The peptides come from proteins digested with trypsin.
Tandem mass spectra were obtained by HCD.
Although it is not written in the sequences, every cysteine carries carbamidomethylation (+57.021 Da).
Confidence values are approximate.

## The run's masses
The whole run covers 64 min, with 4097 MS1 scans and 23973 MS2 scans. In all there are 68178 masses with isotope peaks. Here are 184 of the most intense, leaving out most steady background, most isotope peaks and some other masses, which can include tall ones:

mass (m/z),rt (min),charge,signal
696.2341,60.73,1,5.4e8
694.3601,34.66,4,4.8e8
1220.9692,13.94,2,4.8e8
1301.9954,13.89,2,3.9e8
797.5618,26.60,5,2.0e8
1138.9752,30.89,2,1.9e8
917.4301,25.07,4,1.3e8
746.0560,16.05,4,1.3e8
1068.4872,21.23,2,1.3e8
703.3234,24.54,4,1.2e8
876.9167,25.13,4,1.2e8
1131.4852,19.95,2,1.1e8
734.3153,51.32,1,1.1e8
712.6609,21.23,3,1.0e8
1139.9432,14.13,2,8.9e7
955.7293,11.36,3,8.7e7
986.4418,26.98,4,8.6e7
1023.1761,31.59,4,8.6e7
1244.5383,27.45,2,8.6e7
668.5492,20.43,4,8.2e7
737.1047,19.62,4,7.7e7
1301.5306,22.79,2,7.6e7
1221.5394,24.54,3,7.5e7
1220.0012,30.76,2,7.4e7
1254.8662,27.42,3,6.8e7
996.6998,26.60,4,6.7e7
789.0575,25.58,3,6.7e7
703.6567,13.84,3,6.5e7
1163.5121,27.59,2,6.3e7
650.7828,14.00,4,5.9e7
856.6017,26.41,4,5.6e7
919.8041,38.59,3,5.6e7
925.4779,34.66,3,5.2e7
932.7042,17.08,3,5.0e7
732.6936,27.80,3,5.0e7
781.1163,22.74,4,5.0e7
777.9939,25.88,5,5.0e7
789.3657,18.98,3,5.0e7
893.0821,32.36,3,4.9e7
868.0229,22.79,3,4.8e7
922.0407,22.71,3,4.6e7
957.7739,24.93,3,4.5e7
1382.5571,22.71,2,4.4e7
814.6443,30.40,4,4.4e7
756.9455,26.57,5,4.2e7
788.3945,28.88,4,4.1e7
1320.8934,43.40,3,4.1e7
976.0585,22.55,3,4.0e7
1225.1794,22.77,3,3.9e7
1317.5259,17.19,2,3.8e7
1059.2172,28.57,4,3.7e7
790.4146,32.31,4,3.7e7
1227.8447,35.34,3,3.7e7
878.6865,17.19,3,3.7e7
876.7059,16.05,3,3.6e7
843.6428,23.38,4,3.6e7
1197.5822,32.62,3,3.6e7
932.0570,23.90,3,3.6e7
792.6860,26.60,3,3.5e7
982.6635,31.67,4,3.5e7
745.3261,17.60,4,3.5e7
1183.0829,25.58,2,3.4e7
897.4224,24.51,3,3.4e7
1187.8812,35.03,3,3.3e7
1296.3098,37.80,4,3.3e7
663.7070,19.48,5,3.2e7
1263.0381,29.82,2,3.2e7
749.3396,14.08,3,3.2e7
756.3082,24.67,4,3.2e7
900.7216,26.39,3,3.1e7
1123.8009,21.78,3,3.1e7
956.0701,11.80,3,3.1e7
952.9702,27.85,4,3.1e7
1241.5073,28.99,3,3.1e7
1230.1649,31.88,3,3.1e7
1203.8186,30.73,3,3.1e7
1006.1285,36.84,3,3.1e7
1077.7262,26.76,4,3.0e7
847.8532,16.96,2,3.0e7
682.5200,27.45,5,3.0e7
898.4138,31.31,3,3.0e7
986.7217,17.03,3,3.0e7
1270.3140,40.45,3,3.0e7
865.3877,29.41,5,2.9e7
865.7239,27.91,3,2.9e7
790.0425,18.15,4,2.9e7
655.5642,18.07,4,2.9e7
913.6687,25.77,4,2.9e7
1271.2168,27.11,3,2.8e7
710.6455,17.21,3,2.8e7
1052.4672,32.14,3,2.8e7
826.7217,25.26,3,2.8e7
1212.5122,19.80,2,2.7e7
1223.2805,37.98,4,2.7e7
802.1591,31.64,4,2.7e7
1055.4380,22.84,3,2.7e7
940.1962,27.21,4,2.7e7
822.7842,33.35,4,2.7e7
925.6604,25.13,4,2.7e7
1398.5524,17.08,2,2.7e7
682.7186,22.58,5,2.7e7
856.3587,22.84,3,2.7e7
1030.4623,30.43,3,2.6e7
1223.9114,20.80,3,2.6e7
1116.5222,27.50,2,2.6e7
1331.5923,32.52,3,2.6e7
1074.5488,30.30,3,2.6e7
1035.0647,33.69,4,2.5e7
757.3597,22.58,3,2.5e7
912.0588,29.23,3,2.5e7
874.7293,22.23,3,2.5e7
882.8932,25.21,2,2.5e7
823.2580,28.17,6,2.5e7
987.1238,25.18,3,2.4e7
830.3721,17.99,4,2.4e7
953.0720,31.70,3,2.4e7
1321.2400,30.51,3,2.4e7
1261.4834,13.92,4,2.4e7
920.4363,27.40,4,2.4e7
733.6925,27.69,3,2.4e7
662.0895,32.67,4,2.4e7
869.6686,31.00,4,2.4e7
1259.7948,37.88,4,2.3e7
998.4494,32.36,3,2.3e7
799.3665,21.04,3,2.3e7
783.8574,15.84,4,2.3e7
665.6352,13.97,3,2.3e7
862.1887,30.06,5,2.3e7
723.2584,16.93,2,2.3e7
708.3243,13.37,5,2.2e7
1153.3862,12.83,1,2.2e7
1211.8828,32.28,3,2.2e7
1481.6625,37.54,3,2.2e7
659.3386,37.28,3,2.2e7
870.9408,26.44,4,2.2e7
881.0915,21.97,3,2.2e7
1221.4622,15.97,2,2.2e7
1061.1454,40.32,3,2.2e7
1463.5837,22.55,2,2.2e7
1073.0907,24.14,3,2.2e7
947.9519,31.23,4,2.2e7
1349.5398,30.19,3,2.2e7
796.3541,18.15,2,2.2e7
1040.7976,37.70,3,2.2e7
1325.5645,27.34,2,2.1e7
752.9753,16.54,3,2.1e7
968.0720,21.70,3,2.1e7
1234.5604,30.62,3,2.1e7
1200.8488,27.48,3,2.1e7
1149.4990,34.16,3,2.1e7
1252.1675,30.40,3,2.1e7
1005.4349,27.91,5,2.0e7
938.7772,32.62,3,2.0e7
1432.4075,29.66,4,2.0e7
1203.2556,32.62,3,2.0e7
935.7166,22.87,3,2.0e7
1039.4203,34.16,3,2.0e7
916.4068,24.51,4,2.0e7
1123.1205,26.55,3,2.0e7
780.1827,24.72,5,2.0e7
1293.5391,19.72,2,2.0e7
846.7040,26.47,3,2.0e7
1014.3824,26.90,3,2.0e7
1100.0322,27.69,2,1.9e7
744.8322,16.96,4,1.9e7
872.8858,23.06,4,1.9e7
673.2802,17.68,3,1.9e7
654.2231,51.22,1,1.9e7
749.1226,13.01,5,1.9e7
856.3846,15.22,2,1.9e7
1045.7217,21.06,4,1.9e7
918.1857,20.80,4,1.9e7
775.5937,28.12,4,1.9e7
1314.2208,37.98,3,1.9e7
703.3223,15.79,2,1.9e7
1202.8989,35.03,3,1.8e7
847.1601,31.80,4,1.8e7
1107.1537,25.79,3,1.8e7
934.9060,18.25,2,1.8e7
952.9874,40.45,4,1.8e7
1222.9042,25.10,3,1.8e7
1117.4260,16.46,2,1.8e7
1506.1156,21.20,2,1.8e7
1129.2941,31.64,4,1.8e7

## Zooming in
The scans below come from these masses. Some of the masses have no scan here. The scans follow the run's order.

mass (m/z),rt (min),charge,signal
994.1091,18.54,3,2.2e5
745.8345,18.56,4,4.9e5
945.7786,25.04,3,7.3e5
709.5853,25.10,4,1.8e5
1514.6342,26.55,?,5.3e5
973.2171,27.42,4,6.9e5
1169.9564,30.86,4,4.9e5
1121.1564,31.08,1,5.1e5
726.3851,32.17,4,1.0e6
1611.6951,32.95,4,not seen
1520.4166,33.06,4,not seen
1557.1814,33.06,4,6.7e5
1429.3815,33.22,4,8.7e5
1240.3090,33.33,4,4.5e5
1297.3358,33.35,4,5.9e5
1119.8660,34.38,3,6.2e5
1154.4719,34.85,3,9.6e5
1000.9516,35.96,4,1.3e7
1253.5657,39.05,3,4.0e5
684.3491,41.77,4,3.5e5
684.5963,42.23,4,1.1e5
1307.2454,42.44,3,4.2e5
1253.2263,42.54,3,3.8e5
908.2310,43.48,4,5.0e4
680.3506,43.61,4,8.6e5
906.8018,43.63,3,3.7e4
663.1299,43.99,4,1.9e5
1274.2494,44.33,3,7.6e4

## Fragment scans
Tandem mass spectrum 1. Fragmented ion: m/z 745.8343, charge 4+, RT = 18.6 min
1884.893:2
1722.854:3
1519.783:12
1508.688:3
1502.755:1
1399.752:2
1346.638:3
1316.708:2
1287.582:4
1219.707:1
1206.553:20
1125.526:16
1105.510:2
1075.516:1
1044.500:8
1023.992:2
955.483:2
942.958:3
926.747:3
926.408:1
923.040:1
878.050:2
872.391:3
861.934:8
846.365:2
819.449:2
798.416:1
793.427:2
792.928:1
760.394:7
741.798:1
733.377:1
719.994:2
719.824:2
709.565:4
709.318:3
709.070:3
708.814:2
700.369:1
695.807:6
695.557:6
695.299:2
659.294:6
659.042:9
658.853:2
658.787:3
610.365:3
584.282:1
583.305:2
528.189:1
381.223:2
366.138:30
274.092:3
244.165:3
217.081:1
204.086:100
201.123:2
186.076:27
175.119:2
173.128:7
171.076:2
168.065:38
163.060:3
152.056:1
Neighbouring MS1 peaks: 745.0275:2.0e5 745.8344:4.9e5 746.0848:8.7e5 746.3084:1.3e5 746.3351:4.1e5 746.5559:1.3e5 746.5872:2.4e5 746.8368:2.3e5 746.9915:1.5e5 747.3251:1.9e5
Peptide call: KLN[Glycan:HexNAc5Hex4]YTLSQGHR
How sure: high, 90%
Alternative assignments: nothing close
Peaks accounted for: 204.086 = oxonium HexNAc, 168.065 = oxonium HexNAc-2H2O, 366.138 = oxonium HexHexNAc, 186.076 = oxonium HexNAc-H2O, 1519.783 = Y1+, 861.934 = Y2++, 173.128 = int LS-CO, 760.394 = Y1++, 1722.854 = Y2+, 942.958 = Y3++, 1316.708 = Y0+, 1023.992 = Y4++, 201.123 = int LS, 658.853 = Y0++, 1884.893 = Y3+, 175.119 = y1+, 528.189 = oxonium Hex2HexNAc, 798.416 = y7+, 584.282 = y5+, 1075.516 = y9+

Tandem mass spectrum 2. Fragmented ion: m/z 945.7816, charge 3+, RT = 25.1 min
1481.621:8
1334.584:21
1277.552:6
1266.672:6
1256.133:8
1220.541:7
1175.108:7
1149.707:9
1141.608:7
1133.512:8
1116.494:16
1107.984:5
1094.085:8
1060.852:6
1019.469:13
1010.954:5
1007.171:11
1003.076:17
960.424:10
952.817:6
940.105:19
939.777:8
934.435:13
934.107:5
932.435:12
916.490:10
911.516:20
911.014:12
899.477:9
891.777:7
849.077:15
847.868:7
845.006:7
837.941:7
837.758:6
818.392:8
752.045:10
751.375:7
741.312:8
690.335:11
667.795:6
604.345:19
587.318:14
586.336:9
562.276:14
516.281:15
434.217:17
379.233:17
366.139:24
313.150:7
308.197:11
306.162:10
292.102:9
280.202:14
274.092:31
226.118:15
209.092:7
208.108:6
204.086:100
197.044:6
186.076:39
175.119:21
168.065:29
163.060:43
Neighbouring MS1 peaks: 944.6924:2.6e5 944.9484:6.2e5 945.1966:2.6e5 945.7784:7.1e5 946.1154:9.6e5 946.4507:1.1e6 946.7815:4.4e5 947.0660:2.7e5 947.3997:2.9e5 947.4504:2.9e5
Peptide call: QPPPLAPQSPQGGVM[Oxidation]GGSNSNQQQQMR
How sure: very high, 99%
Alternative assignments: nothing close
Peaks accounted for: 175.119 = y1+, 1334.584 = y12+, 604.345 = b6+, 940.105 = prec-NH3+++, 379.233 = int PPLA, 434.217 = y3+, 1116.494 = y21++, 226.118 = b2+, 516.281 = b5-NH3+, 562.276 = y4+, 587.318 = b6-NH3+, 1019.469 = y8+, 932.435 = y7+, 690.335 = y5+, 308.197 = int PPL, 916.490 = b9+, 960.424 = y18++, 306.162 = y2+, 586.336 = b6-H2O+, 1133.512 = y9+, 741.312 = y13++, 818.392 = y6+, 939.777 = prec-H2O+++, 1481.621 = y13+, 209.092 = b2-NH3+, 1141.608 = b11+, 313.150 = int PQS, 1220.541 = y10+, 847.868 = y16++, 667.795 = y12++, 208.108 = b2-H2O+, 1277.552 = y11+, 1107.984 = y21-NH3++

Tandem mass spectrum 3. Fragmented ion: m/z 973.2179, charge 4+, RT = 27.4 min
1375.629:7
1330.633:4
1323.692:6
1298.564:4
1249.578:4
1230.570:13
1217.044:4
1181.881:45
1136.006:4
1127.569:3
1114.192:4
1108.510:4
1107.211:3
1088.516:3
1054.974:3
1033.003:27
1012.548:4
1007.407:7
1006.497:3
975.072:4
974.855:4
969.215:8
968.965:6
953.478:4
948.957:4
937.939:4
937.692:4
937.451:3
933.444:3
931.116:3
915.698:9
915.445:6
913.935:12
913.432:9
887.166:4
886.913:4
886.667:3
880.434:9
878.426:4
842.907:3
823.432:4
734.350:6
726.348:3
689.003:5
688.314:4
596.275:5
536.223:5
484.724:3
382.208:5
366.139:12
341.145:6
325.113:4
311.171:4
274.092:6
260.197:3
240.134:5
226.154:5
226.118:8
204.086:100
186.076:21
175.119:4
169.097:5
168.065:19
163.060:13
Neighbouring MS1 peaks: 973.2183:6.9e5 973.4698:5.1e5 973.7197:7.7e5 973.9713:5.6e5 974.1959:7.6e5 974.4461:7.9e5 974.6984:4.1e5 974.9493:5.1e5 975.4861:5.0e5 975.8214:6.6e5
Peptide call: GSSPQN[Deamidated]TTTPKPSVEGQQPAAAAACEPVDHAQSESILK
How sure: low, 40%
Alternative assignments: GSSPQNTTTPKPSVEGQQ[Deamidated]PAAAAACEPVDHAQSESILK [very low, 5%]; GSSPQ[Deamidated]NTTTPKPSVEGQQPAAAAACEPVDHAQSESILK [very low, 5%]; GSSPQNTTTPKPSVEGQ[Deamidated]QPAAAAACEPVDHAQSESILK [very low, 5%]
The fragments leave the site open.
Peaks accounted for, taking the likeliest candidate: 1033.003 = b21++, 913.935 = b18++ isotope, 913.432 = b18++, 915.698 = y35++++ isotope, 969.215 = prec-NH3++++ isotope, 1323.692 = y12+, 968.965 = prec-NH3++++, 915.445 = y35++++, 689.003 = y20+++, 948.957 = y18++, 1012.548 = y9+, 1088.516 = y21-NH3++, 1127.569 = y10+, 260.197 = y2+

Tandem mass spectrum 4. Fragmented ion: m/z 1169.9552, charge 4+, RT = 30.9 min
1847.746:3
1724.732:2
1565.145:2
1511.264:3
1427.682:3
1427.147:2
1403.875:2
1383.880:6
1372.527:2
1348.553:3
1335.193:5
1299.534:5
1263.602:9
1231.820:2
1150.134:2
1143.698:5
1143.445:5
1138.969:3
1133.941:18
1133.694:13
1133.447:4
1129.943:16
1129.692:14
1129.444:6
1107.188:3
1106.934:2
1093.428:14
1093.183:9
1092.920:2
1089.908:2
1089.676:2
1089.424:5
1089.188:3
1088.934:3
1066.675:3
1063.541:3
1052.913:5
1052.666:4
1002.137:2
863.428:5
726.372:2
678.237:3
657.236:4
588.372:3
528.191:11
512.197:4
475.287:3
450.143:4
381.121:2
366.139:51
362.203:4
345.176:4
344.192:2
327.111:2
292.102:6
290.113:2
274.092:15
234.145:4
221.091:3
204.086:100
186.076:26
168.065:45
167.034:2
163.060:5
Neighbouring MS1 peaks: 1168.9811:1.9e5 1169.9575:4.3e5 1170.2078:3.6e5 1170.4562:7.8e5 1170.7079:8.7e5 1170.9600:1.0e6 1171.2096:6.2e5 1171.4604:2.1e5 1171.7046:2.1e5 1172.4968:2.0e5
Peptide call: YGCCPMPNATCCSDHLHCCPQDTVCDLIQSK plus an N-glycan near 892 Da; its composition is open
How sure: high, 90%
Alternative assignments: nothing close
Peaks accounted for: 204.086 = oxonium HexNAc, 366.139 = oxonium HexHexNAc, 168.065 = oxonium HexNAc-2H2O, 186.076 = oxonium HexNAc-H2O, 1129.943 = Y4++++ 2nd isotope, 1129.692 = Y4++++ isotope, 528.191 = oxonium Hex2HexNAc, 1129.444 = Y4++++, 863.428 = y7+, 362.203 = y3+, 234.145 = y2+, 345.176 = y3-NH3+, 1089.188 = Y3++++ isotope, 588.372 = y5+, 475.287 = y4+, 1063.541 = y9+, 1088.934 = Y3++++, 221.091 = b2+, 1565.145 = y26-H2O++, 381.121 = b3+, 344.192 = y3-H2O+

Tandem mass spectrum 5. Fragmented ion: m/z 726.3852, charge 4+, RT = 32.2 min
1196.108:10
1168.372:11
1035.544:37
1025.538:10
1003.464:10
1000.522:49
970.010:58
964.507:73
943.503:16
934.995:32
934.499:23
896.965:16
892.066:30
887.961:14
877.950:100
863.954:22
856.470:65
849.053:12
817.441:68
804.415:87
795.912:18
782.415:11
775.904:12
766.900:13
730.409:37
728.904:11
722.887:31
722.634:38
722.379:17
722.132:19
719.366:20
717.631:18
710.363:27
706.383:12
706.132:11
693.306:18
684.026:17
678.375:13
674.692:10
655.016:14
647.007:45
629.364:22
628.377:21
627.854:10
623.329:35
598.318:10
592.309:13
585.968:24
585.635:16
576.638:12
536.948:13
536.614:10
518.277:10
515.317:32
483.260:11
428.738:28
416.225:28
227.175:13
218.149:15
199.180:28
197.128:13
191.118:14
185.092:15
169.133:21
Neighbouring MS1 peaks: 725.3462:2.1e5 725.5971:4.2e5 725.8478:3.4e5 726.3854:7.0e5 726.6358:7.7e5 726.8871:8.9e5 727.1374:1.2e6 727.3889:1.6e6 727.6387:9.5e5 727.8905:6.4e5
Peptide call: KQLHYVGHSQGTTIGFIAFSTNPSLAK
How sure: high, 90%
Alternative assignments: nothing close
Peaks accounted for: 877.950 = b16++, 804.415 = b15++, 964.507 = y9+, 817.441 = y8+, 970.010 = b18++, 647.007 = b18+++, 722.634 = prec-NH3++++ 2nd isotope, 1035.544 = y10+, 730.409 = y7+, 623.329 = b17+++, 515.317 = y5+, 934.995 = b17++ isotope, 722.887 = prec-NH3++++ 3rd isotope, 710.363 = b13-H2O++, 585.968 = b16+++ isotope, 934.499 = b17++, 629.364 = y6+, 719.366 = b13++, 722.132 = prec-NH3++++, 722.379 = prec-NH3++++ isotope, 585.635 = b16+++, 185.092 = int PS, 218.149 = y2+, 766.900 = b14-H2O++, 536.948 = b15+++ isotope, 775.904 = b14++, 536.614 = b15+++, 518.277 = y10++

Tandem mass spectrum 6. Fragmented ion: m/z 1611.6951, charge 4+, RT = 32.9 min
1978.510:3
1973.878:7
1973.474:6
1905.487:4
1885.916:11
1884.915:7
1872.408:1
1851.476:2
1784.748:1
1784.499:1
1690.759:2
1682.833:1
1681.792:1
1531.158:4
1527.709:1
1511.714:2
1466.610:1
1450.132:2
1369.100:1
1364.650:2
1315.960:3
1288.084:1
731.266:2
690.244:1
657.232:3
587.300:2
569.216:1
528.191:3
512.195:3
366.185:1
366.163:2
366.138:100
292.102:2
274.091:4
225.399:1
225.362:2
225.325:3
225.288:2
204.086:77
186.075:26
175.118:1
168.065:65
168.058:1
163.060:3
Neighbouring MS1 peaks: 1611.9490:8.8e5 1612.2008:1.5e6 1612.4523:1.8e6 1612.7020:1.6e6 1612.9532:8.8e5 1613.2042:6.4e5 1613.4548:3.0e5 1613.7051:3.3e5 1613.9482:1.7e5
Peptide call: no confident match

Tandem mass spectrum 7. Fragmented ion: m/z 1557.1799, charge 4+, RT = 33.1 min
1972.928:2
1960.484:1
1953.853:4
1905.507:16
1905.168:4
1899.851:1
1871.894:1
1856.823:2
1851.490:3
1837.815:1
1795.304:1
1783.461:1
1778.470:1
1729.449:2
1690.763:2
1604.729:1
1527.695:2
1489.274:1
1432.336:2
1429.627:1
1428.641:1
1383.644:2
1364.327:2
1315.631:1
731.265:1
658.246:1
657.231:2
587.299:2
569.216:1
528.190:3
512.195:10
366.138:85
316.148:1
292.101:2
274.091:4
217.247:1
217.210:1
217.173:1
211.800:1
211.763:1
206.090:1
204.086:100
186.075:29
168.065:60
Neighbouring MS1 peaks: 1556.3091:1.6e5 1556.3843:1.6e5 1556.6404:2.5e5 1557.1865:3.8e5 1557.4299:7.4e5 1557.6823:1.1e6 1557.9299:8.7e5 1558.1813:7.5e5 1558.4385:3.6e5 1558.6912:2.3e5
Peptide call: no confident match

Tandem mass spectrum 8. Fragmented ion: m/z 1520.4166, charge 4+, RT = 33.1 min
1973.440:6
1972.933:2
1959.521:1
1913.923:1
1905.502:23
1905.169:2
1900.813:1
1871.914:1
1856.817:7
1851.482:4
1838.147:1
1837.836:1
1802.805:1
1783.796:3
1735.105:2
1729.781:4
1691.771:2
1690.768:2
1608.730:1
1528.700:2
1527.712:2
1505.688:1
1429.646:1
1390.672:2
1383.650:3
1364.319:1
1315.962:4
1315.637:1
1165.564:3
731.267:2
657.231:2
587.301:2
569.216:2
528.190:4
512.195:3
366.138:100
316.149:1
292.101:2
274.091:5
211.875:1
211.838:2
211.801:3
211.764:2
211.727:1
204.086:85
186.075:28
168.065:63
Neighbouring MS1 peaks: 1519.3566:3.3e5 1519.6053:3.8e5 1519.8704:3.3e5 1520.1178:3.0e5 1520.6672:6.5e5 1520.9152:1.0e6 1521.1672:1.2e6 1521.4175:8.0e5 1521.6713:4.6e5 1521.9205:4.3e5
Peptide call: unidentified

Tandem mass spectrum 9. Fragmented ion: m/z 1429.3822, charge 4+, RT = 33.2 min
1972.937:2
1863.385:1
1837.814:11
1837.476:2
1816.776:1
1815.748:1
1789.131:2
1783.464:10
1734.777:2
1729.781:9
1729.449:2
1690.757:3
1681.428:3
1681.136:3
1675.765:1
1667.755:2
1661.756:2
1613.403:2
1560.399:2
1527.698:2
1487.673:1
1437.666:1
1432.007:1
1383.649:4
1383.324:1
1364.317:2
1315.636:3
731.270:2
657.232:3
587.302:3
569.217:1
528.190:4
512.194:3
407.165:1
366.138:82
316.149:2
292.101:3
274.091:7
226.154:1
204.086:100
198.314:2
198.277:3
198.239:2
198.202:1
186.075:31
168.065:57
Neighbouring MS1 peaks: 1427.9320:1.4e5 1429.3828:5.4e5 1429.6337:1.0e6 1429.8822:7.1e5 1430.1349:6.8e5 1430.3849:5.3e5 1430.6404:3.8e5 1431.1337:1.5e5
Peptide call: no confident match

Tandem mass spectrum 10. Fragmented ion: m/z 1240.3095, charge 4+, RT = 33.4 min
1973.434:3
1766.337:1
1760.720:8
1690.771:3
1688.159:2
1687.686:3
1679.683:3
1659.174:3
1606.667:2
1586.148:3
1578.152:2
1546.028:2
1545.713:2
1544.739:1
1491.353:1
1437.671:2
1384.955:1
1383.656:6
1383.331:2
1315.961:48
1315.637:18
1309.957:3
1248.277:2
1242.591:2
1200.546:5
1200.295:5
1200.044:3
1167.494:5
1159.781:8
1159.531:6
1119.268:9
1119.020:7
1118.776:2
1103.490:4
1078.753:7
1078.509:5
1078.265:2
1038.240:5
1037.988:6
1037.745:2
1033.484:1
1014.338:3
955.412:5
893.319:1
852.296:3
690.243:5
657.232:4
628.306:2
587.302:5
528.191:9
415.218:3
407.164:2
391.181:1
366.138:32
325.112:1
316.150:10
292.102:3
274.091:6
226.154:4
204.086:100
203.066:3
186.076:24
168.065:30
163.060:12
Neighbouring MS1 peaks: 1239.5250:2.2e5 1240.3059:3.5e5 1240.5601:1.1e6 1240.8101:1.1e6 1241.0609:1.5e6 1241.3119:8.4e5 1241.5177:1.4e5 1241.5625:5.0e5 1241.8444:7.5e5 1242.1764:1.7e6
Peptide call: SDLVNEEATGQFHVYPELPKPSISSNNSNPVEDK with an N-glycan of about 1216 Da, composition not settled
How sure: high, 90%
Alternative assignments: nothing close
Peaks accounted for: 204.086 = oxonium HexNAc, 366.138 = oxonium HexHexNAc, 168.065 = oxonium HexNAc-2H2O, 186.076 = oxonium HexNAc-H2O, 316.150 = b3+, 528.191 = oxonium Hex2HexNAc, 1037.988 = Y2++++ isotope, 1038.240 = Y2++++ 2nd isotope, 587.302 = y5+, 226.154 = int PK, 1103.490 = y10+, 415.218 = b4+, 1690.771 = b15+, 203.066 = b2+, 1037.745 = Y2++++, 1491.353 = Y4+++, 391.181 = y3+

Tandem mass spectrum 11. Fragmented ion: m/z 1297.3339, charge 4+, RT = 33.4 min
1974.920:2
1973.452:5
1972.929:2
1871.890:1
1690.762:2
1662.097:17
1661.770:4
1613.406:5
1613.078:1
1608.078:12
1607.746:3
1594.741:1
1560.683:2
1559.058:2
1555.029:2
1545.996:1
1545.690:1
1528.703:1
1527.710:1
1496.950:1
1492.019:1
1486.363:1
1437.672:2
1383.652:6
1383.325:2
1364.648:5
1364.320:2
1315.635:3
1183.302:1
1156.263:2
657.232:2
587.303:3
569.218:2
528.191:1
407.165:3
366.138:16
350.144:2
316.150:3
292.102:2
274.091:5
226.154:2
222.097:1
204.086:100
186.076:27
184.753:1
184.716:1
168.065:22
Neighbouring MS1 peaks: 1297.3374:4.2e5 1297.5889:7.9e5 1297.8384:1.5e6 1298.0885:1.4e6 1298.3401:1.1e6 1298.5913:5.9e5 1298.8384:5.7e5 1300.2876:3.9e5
Peptide call: unassigned

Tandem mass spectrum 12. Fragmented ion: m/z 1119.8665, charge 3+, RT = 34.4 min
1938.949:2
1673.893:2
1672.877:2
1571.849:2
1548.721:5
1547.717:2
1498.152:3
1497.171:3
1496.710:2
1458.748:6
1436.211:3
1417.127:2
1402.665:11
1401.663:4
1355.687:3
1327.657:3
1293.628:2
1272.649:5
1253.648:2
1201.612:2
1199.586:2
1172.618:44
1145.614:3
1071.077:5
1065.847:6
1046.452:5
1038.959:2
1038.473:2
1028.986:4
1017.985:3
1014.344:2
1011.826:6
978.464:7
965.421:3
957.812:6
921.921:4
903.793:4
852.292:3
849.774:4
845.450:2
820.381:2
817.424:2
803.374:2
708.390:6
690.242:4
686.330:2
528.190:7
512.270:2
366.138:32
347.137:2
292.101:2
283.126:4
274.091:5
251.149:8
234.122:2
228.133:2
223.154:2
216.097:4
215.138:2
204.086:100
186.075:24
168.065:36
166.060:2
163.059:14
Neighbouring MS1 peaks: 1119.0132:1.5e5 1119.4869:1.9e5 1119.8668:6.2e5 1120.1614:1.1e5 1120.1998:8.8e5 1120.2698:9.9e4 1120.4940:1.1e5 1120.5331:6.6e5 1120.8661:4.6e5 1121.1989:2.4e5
Peptide call: GILNATISVAEINHPVTTYK, glycosylated (about 1216 Da of glycan, composition uncertain)
How sure: high, 90%
Alternative assignments: nothing close
Peaks accounted for: 204.086 = oxonium HexNAc, 1172.618 = Y1++, 168.065 = oxonium HexNAc-2H2O, 366.138 = oxonium HexHexNAc, 186.075 = oxonium HexNAc-H2O, 528.190 = oxonium Hex2HexNAc, 1011.826 = Y5+++, 708.390 = y6+, 1458.748 = y13+, 957.812 = Y4+++, 1071.077 = Y0++, 1272.649 = y11+, 849.774 = Y2+++, 903.793 = Y3+++, 1436.211 = Y4++, 1571.849 = y14+, 1201.612 = y10+, 845.450 = y7+, 1673.893 = y15+ isotope, 228.133 = int LN, 512.270 = y4+, 215.138 = int TI, 1672.877 = y15+

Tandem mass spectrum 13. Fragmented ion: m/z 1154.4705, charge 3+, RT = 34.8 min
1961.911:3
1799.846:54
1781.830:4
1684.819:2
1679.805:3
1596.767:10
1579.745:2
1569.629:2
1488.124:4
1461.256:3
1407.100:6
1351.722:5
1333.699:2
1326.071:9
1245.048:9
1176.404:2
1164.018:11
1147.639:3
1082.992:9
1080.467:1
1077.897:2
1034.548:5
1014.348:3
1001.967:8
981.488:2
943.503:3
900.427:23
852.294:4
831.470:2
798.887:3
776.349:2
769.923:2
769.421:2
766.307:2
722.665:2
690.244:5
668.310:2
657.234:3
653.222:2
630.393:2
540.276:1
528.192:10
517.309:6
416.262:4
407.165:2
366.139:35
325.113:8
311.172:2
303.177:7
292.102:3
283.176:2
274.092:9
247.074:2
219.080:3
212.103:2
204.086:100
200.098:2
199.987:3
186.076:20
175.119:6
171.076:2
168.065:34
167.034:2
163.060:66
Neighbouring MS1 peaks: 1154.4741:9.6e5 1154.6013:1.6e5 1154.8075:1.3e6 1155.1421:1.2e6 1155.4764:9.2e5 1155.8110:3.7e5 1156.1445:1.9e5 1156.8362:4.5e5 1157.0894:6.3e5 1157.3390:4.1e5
Peptide call: DMSDGFISNLTIQR, glycosylated (about 1865 Da of glycan, composition uncertain)
How sure: high, 90%
Alternative assignments: nothing close
Peaks accounted for: 204.086 = oxonium HexNAc, 1799.846 = Y1+, 366.139 = oxonium HexHexNAc, 168.065 = oxonium HexNAc-2H2O, 900.427 = Y1++, 186.076 = oxonium HexNAc-H2O, 1164.018 = Y4++, 1596.767 = Y0+, 528.192 = oxonium Hex2HexNAc, 1245.048 = Y5++, 1082.992 = Y3++, 1001.967 = Y2++, 303.177 = y2+, 175.119 = y1+, 517.309 = y4+, 416.262 = y3+, 798.887 = Y0++, 219.080 = a2+, 766.307 = b7+, 653.222 = b6+, 831.470 = y7+, 668.310 = Y2+++, 630.393 = y5+, 247.074 = b2+, 776.349 = Y4+++, 1080.467 = b10+

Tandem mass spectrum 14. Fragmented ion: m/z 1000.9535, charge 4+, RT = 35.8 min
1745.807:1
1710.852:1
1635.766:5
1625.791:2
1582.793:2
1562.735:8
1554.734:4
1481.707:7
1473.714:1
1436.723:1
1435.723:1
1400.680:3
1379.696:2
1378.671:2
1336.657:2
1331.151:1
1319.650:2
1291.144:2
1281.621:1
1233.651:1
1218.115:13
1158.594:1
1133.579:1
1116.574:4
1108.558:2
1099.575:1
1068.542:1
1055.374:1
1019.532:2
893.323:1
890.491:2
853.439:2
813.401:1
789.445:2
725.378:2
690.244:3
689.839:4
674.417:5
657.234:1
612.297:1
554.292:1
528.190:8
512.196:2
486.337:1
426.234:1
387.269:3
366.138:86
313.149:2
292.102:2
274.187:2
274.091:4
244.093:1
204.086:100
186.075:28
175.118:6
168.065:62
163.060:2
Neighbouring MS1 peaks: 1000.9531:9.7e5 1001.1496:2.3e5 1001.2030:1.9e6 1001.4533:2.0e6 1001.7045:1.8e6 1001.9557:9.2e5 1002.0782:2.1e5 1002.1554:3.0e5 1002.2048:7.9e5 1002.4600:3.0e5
Peptide call: LDAPTNLQFVNETDSTVLVR with an N-glycan of about 1769 Da, composition not settled
How sure: high, 90%
Alternative assignments: nothing close
Peaks accounted for: 204.086 = oxonium HexNAc, 366.138 = oxonium HexHexNAc, 168.065 = oxonium HexNAc-2H2O, 186.075 = oxonium HexNAc-H2O, 1218.115 = Y1++, 1562.735 = Y5++, 528.190 = oxonium Hex2HexNAc, 1481.707 = Y4++, 175.118 = y1+, 674.417 = y6+, 387.269 = y3+, 1400.680 = Y3++, 1291.144 = Y1+Fuc++, 890.491 = y8+, 1319.650 = Y2++, 1019.532 = y9+, 512.196 = oxonium HexHexNAcFuc, 853.439 = b8+, 313.149 = int PTN, 274.187 = y2+, 725.378 = b7+, 789.445 = y7+, 1099.575 = b10+, 1133.579 = y10+, 554.292 = int PTNLQ, 244.093 = int NE, 486.337 = y4+, 612.297 = b6+, 426.234 = int PTNL

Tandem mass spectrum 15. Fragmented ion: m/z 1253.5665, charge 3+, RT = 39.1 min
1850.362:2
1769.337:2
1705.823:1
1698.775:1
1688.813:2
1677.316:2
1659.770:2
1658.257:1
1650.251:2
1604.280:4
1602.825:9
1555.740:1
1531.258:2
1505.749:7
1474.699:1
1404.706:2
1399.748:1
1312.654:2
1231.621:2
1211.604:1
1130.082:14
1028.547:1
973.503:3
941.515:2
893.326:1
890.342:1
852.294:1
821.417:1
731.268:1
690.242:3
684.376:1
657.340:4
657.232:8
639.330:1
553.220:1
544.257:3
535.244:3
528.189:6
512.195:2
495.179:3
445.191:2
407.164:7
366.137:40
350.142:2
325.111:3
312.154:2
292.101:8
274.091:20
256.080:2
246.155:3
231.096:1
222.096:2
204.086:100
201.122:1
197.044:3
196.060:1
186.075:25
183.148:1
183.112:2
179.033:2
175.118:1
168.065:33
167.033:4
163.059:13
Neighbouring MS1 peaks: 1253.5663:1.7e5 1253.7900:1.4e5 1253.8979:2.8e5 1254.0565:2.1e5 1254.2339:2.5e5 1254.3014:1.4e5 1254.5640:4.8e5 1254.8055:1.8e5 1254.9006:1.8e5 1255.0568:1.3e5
Peptide call: VTEVDIPSVQILNLSSDAR carrying about 1703 Da of N-glycan of unsettled composition
How sure: high, 90%
Alternative assignments: nothing close
Peaks accounted for: 204.086 = oxonium HexNAc, 366.137 = oxonium HexHexNAc, 168.065 = oxonium HexNAc-2H2O, 186.075 = oxonium HexNAc-H2O, 1130.082 = Y1++, 528.189 = oxonium Hex2HexNAc, 657.340 = b6+, 544.257 = b5+, 246.155 = y2+, 535.244 = y5+, 312.154 = b3-H2O+, 1231.621 = Y2++, 1312.654 = Y3++, 445.191 = int TEVD, 183.112 = b2-H2O+, 1028.547 = Y0++, 231.096 = int TE, 201.122 = b2+, 1399.748 = y13+, 1474.699 = Y5++, 821.417 = Y2+++, 639.330 = b6-H2O+, 175.118 = y1+

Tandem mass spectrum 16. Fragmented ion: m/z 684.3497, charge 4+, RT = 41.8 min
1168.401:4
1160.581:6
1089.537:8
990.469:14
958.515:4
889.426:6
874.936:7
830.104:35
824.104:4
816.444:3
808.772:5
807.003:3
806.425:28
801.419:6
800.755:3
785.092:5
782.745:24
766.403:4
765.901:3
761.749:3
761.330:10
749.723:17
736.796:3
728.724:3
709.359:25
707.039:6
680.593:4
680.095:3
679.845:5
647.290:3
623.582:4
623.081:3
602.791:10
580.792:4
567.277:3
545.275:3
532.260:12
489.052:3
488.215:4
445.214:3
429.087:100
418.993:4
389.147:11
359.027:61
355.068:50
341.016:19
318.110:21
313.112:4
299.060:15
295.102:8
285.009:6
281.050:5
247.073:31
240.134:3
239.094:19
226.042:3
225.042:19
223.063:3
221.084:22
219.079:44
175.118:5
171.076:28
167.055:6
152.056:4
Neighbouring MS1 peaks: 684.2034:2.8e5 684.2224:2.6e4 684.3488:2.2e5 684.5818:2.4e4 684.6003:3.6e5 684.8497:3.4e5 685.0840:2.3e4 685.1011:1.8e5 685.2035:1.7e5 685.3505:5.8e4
Peptide call: DMAAVQRTLM[Oxidation]ALGSLAVTKNDGHYR
How sure: very high, 99%
Alternative assignments: nothing close
Peaks accounted for: 219.079 = a2+, 830.104 = y23+++, 247.073 = b2+, 806.425 = y22+++, 709.359 = y13++, 782.745 = y21+++, 318.110 = b3+, 749.723 = y20+++, 990.469 = y8+, 532.260 = y4+, 389.147 = b4+, 602.791 = b11++, 761.330 = y6+, 1089.537 = y9+, 874.936 = y16++, 801.419 = y15++, 889.426 = y7+, 1160.581 = y10+, 707.039 = y19+++, 175.118 = y1+, 679.845 = prec-H2O++++, 580.792 = y10++, 766.403 = y14++ isotope, 488.215 = b5+, 680.095 = prec-NH3++++, 445.214 = y7++, 545.275 = y9++, 765.901 = y14++, 647.290 = y5+, 567.277 = b10++

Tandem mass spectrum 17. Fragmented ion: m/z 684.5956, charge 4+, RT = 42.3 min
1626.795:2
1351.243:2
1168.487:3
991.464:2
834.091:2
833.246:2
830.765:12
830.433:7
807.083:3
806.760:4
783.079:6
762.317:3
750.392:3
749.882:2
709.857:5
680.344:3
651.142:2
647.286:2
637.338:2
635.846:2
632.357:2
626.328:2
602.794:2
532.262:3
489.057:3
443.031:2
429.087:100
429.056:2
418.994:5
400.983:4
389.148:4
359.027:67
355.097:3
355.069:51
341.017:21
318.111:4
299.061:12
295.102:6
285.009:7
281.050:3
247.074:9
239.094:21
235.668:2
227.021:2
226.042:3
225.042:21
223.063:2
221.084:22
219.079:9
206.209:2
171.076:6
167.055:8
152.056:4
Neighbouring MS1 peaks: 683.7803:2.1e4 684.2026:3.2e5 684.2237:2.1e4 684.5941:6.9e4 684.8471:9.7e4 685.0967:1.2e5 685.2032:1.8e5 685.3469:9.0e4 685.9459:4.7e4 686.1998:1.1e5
Compared with scan 16, this peptide measures about 0.98 Da heavier. Recurring here: scan 16's b2+, b3+, b4+, b11++, y4+ and y5+. Shifted by that mass, divided by the ion's charge: that scan's y6+ to 762.317, y8+ to 991.464, y13++ to 709.857, y21+++ to 783.079, y22+++ to 806.760.
Peptide call: DMAAVQRTLM[Oxidation]ALGSLAVTKN[Deamidated]DGHYR
How sure: high, 90%
Alternative assignments: nothing close
Peaks accounted for: 830.765 = y23+++ isotope, 219.079 = a2+, 247.074 = b2+, 830.433 = y23+++, 783.079 = y21+++, 709.857 = y13++, 389.148 = b4+, 318.111 = b3+, 806.760 = y22+++, 532.262 = y4+, 762.317 = y6+, 680.344 = prec-NH3++++, 647.286 = y5+, 991.464 = y8+, 602.794 = b11++

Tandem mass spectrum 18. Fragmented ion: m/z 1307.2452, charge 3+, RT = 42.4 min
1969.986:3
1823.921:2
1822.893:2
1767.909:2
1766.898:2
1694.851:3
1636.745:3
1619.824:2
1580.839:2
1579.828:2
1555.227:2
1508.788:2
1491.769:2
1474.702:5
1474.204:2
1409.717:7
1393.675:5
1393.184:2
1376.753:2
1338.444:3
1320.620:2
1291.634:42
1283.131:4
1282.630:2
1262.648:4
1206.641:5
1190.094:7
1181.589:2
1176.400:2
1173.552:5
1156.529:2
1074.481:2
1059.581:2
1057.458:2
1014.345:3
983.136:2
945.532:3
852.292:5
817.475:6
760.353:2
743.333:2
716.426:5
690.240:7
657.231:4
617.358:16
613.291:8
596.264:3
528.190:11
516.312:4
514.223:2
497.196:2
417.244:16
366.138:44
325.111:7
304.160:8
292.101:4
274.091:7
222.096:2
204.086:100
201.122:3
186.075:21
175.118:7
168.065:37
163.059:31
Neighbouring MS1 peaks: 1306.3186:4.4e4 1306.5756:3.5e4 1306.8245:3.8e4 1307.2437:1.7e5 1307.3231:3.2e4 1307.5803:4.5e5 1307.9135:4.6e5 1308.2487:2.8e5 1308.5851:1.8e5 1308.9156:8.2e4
Peptide call: DLNGNVFQDAVFNQTVTVIER with an N-glycan of about 1541 Da, composition not settled
How sure: high, 90%
Alternative assignments: nothing close
Peaks accounted for: 204.086 = oxonium HexNAc, 366.138 = oxonium HexHexNAc, 1291.634 = Y1++, 168.065 = oxonium HexNAc-2H2O, 186.075 = oxonium HexNAc-H2O, 417.244 = y3+, 617.358 = y5+, 528.190 = oxonium Hex2HexNAc, 613.291 = b6+, 304.160 = y2+, 175.118 = y1+, 1190.094 = Y0++, 817.475 = y7+, 1474.702 = Y3++ isotope, 716.426 = y6+, 1173.552 = b11+, 1393.675 = Y2++ isotope, 1206.641 = y10+, 516.312 = y4+, 201.122 = a2+, 596.264 = b6-NH3+, 945.532 = y8+, 1767.909 = y15+ isotope, 1074.481 = b10+, 1393.184 = Y2++, 743.333 = b7-NH3+, 1057.458 = b10-NH3+, 514.223 = b5+, 1320.620 = b12+, 497.196 = b5-NH3+, 1766.898 = y15+, 1474.204 = Y3++, 983.136 = Y3+++, 1491.769 = y13+, 1059.581 = y9+, 1156.529 = b11-NH3+, 760.353 = b7+, 1555.227 = Y4++, 1376.753 = y12+, 1619.824 = y14+

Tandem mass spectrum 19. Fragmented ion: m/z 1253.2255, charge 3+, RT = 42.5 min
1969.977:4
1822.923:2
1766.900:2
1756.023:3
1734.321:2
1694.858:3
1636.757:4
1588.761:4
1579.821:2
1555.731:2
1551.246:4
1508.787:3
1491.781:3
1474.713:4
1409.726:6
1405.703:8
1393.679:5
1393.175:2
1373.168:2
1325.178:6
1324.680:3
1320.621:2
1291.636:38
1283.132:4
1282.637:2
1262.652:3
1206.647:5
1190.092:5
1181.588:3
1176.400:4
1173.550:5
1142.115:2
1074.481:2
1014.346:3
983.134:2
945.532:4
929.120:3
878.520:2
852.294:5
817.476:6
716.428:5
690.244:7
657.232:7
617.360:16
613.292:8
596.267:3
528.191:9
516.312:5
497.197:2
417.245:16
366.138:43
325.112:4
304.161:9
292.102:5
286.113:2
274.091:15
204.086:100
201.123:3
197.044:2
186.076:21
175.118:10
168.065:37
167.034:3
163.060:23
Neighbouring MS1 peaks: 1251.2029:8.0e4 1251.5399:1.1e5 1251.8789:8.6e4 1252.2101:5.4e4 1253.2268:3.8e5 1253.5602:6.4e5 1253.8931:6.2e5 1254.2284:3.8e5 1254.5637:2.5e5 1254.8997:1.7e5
Peptide call: DLNGNVFQDAVFNQTVTVIER carrying about 1378 Da of N-glycan of unsettled composition
How sure: high, 90%
Alternative assignments: nothing close
Peaks accounted for: 204.086 = oxonium HexNAc, 366.138 = oxonium HexHexNAc, 1291.636 = Y1++, 168.065 = oxonium HexNAc-2H2O, 186.076 = oxonium HexNAc-H2O, 617.360 = y5+, 417.245 = y3+, 175.118 = y1+, 304.161 = y2+, 528.191 = oxonium Hex2HexNAc, 613.292 = b6+, 817.476 = y7+, 1393.679 = Y2++ isotope, 516.312 = y4+, 1190.092 = Y0++, 716.428 = y6+, 1173.550 = b11+, 1206.647 = y10+, 945.532 = y8+, 596.267 = b6-NH3+, 201.123 = a2+, 929.120 = Y2+++, 1491.781 = y13+, 1393.175 = Y2++, 1766.900 = y15+, 497.197 = b5-NH3+, 1320.621 = b12+, 1074.481 = b10+, 286.113 = int NGN, 983.134 = Y3+++

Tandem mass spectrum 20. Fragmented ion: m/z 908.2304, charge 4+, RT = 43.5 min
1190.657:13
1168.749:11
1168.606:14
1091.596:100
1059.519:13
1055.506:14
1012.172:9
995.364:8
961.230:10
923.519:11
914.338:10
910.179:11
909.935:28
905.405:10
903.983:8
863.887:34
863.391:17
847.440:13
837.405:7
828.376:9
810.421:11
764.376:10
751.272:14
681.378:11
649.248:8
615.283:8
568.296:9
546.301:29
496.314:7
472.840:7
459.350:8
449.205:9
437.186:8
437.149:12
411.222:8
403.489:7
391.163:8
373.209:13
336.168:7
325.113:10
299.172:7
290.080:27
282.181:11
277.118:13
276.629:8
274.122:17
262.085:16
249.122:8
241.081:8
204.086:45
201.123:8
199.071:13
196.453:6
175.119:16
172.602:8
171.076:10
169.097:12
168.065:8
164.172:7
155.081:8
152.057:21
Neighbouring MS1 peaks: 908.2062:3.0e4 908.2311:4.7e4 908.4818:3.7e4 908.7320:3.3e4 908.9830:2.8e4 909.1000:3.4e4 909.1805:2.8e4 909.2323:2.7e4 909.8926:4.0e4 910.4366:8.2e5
Peptide call: CEFQDAYVLLSEKKISSIQSIVPALEIANAHR
How sure: high, 90%
Alternative assignments: nothing close
Peaks accounted for: 1091.596 = y10+, 546.301 = y10++, 290.080 = b2+, 175.119 = y1+, 262.085 = a2+, 751.272 = b6+, 1190.657 = y11+, 437.149 = b3+, 810.421 = y7+, 681.378 = y6+, 282.181 = int PAL, 914.338 = b7+, 568.296 = y5+, 449.205 = int DAYV, 411.222 = int PALE, 391.163 = int FQD, 299.172 = int IAN

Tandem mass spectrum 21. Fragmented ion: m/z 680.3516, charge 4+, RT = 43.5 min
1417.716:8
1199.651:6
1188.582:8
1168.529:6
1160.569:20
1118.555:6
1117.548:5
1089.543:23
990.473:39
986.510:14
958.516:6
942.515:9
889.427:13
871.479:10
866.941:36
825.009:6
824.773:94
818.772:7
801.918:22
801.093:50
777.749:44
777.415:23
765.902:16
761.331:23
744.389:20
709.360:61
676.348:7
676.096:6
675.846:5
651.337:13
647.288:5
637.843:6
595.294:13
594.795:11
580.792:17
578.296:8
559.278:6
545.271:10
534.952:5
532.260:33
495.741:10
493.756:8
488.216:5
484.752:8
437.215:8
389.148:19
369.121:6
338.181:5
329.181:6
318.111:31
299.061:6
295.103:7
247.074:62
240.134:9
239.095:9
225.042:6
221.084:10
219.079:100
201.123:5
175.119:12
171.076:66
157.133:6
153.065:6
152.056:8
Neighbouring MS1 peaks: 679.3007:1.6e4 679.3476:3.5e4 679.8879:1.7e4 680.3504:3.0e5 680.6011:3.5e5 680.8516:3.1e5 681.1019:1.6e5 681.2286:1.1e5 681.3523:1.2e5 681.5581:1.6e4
Relative to scan 16, this peptide measures about 15.99 Da lighter. Shared peaks include that scan's y7+, y8+, y9+, y9++, y10+, y10++, y13++ and y14++. Shifted by that mass, divided by the ion's charge: that scan's b10++ to 559.278, b11++ to 594.795, y16++ to 866.941, y20+++ to 744.389, y21+++ to 777.415.
Peptide call: DMAAVQRTLMALGSLAVTKNDGHYR
How sure: very high, 99%
Alternative assignments: nothing close
Peaks accounted for: 219.079 = a2+, 824.773 = y23+++, 247.074 = b2+, 709.360 = y13++, 801.093 = y22+++, 777.749 = y21+++ isotope, 990.473 = y8+, 866.941 = y16++, 532.260 = y4+, 318.111 = b3+, 761.331 = y6+, 1089.543 = y9+, 777.415 = y21+++, 744.389 = y20+++, 1160.569 = y10+, 389.148 = b4+, 580.792 = y10++, 765.902 = y14++, 986.510 = b9+, 651.337 = b12++, 889.427 = y7+, 595.294 = b11++ isotope, 175.119 = y1+, 594.795 = b11++, 495.741 = y8++, 545.271 = y9++, 437.215 = b8++, 484.752 = b9-H2O++, 493.756 = b9++, 1417.716 = y13+, 1188.582 = b11+, 578.296 = y16+++, 676.348 = prec-NH3++++ isotope, 958.516 = a9+, 329.181 = int ALGS, 559.278 = b10++, 1118.555 = b10+ isotope, 676.096 = prec-NH3++++, 338.181 = y2+, 647.288 = y5+, 488.216 = b5+, 675.846 = prec-H2O++++, 201.123 = int SL, 1117.548 = b10+

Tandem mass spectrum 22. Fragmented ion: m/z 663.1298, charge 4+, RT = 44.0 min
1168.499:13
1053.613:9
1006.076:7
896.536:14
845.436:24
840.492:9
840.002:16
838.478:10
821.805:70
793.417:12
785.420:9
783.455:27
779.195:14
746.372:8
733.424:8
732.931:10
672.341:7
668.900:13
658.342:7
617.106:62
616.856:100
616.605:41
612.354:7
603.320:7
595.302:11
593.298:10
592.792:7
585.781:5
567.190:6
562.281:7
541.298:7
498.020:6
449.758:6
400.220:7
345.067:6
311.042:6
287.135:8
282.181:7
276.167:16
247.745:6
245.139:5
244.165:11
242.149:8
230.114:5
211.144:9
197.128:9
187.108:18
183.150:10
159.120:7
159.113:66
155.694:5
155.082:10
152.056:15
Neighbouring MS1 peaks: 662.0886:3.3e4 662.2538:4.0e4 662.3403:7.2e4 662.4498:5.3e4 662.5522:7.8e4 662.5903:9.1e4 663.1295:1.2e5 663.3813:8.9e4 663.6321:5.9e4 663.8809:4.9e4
Peptide call: SVPLAATSMLITQGLISKGILSSHPK
How sure: high, 90%
Alternative assignments: nothing close
Peaks accounted for: 616.856 = y24++++ isotope, 821.805 = y24+++, 159.113 = a2+, 617.106 = y24++++ 2nd isotope, 616.605 = y24++++, 783.455 = y15++, 187.108 = b2+, 840.002 = y16++, 896.536 = y17++, 668.900 = y13++, 244.165 = y2+, 732.931 = y14++, 838.478 = y8+, 1053.613 = y10+, 287.135 = int TQG, 400.220 = int ITQG, 541.298 = int PLAATS, 282.181 = int PLA

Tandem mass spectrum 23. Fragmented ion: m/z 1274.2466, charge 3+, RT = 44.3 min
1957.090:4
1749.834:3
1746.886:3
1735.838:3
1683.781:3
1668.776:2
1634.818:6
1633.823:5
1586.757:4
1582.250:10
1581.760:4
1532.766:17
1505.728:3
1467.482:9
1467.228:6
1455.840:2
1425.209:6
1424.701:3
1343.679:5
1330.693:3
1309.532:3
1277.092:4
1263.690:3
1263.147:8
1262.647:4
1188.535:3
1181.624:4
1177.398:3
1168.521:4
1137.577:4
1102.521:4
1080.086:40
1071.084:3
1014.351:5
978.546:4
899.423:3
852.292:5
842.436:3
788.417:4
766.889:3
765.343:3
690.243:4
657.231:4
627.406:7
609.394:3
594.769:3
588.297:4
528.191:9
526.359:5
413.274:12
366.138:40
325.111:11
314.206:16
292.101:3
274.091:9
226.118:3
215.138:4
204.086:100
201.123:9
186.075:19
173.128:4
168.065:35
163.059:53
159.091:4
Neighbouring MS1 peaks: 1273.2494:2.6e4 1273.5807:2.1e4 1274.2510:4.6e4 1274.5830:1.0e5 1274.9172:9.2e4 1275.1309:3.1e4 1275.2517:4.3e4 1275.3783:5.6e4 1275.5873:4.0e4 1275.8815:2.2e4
Peptide call: SLLVLTPAGLTQMLNQTR with an N-glycan of about 1865 Da, composition not settled
How sure: high, 90%
Alternative assignments: nothing close
Peaks accounted for: 204.086 = oxonium HexNAc, 366.138 = oxonium HexHexNAc, 1080.086 = Y1++, 168.065 = oxonium HexNAc-2H2O, 186.075 = oxonium HexNAc-H2O, 314.206 = b3+, 413.274 = b4+, 201.123 = b2+, 528.191 = oxonium Hex2HexNAc, 1263.147 = Y3++ isotope, 627.406 = b6+, 1425.209 = Y5++ isotope, 526.359 = b5+, 1343.679 = Y4++, 173.128 = a2+, 1181.624 = Y2++, 215.138 = int LT, 1262.647 = Y3++, 978.546 = Y0++, 226.118 = int PAG, 609.394 = b6-H2O+, 1424.701 = Y5++

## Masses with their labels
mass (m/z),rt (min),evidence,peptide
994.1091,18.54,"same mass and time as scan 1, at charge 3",KLN[Glycan:HexNAc5Hex4]YTLSQGHR
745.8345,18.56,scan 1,KLN[Glycan:HexNAc5Hex4]YTLSQGHR
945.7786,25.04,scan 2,QPPPLAPQSPQGGVM[Oxidation]GGSNSNQQQQMR
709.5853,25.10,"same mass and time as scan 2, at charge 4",QPPPLAPQSPQGGVM[Oxidation]GGSNSNQQQQMR
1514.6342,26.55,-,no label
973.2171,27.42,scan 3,GSSPQN[Deamidated]TTTPKPSVEGQQPAAAAACEPVDHAQSESILK (only a guess)
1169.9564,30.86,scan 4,YGCCPMPNATCCSDHLHCCPQDTVCDLIQSK carrying about 892 Da of N-glycan of unsettled composition
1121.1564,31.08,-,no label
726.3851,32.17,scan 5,KQLHYVGHSQGTTIGFIAFSTNPSLAK
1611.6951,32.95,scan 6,no label
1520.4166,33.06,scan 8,no label
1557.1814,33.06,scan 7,no label
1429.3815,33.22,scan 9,no label
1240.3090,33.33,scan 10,"SDLVNEEATGQFHVYPELPKPSISSNNSNPVEDK with an N-glycan of about 1216 Da, composition not settled"
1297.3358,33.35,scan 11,no label
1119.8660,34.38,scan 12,"GILNATISVAEINHPVTTYK, glycosylated (about 1216 Da of glycan, composition uncertain)"
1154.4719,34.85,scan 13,DMSDGFISNLTIQR carrying about 1865 Da of N-glycan of unsettled composition
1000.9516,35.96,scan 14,"LDAPTNLQFVNETDSTVLVR, glycosylated (about 1769 Da of glycan, composition uncertain)"
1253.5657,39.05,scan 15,VTEVDIPSVQILNLSSDAR carrying about 1703 Da of N-glycan of unsettled composition
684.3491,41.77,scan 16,DMAAVQRTLM[Oxidation]ALGSLAVTKNDGHYR
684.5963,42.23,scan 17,DMAAVQRTLM[Oxidation]ALGSLAVTKN[Deamidated]DGHYR
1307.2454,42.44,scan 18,"DLNGNVFQDAVFNQTVTVIER with an N-glycan of about 1541 Da, composition not settled"
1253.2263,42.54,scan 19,"DLNGNVFQDAVFNQTVTVIER with an N-glycan of about 1378 Da, composition not settled"
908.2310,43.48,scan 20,CEFQDAYVLLSEKKISSIQSIVPALEIANAHR
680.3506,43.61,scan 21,DMAAVQRTLMALGSLAVTKNDGHYR
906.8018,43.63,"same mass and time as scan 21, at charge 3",DMAAVQRTLMALGSLAVTKNDGHYR
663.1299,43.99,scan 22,SVPLAATSMLITQGLISKGILSSHPK
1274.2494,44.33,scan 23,"SLLVLTPAGLTQMLNQTR with an N-glycan of about 1865 Da, composition not settled"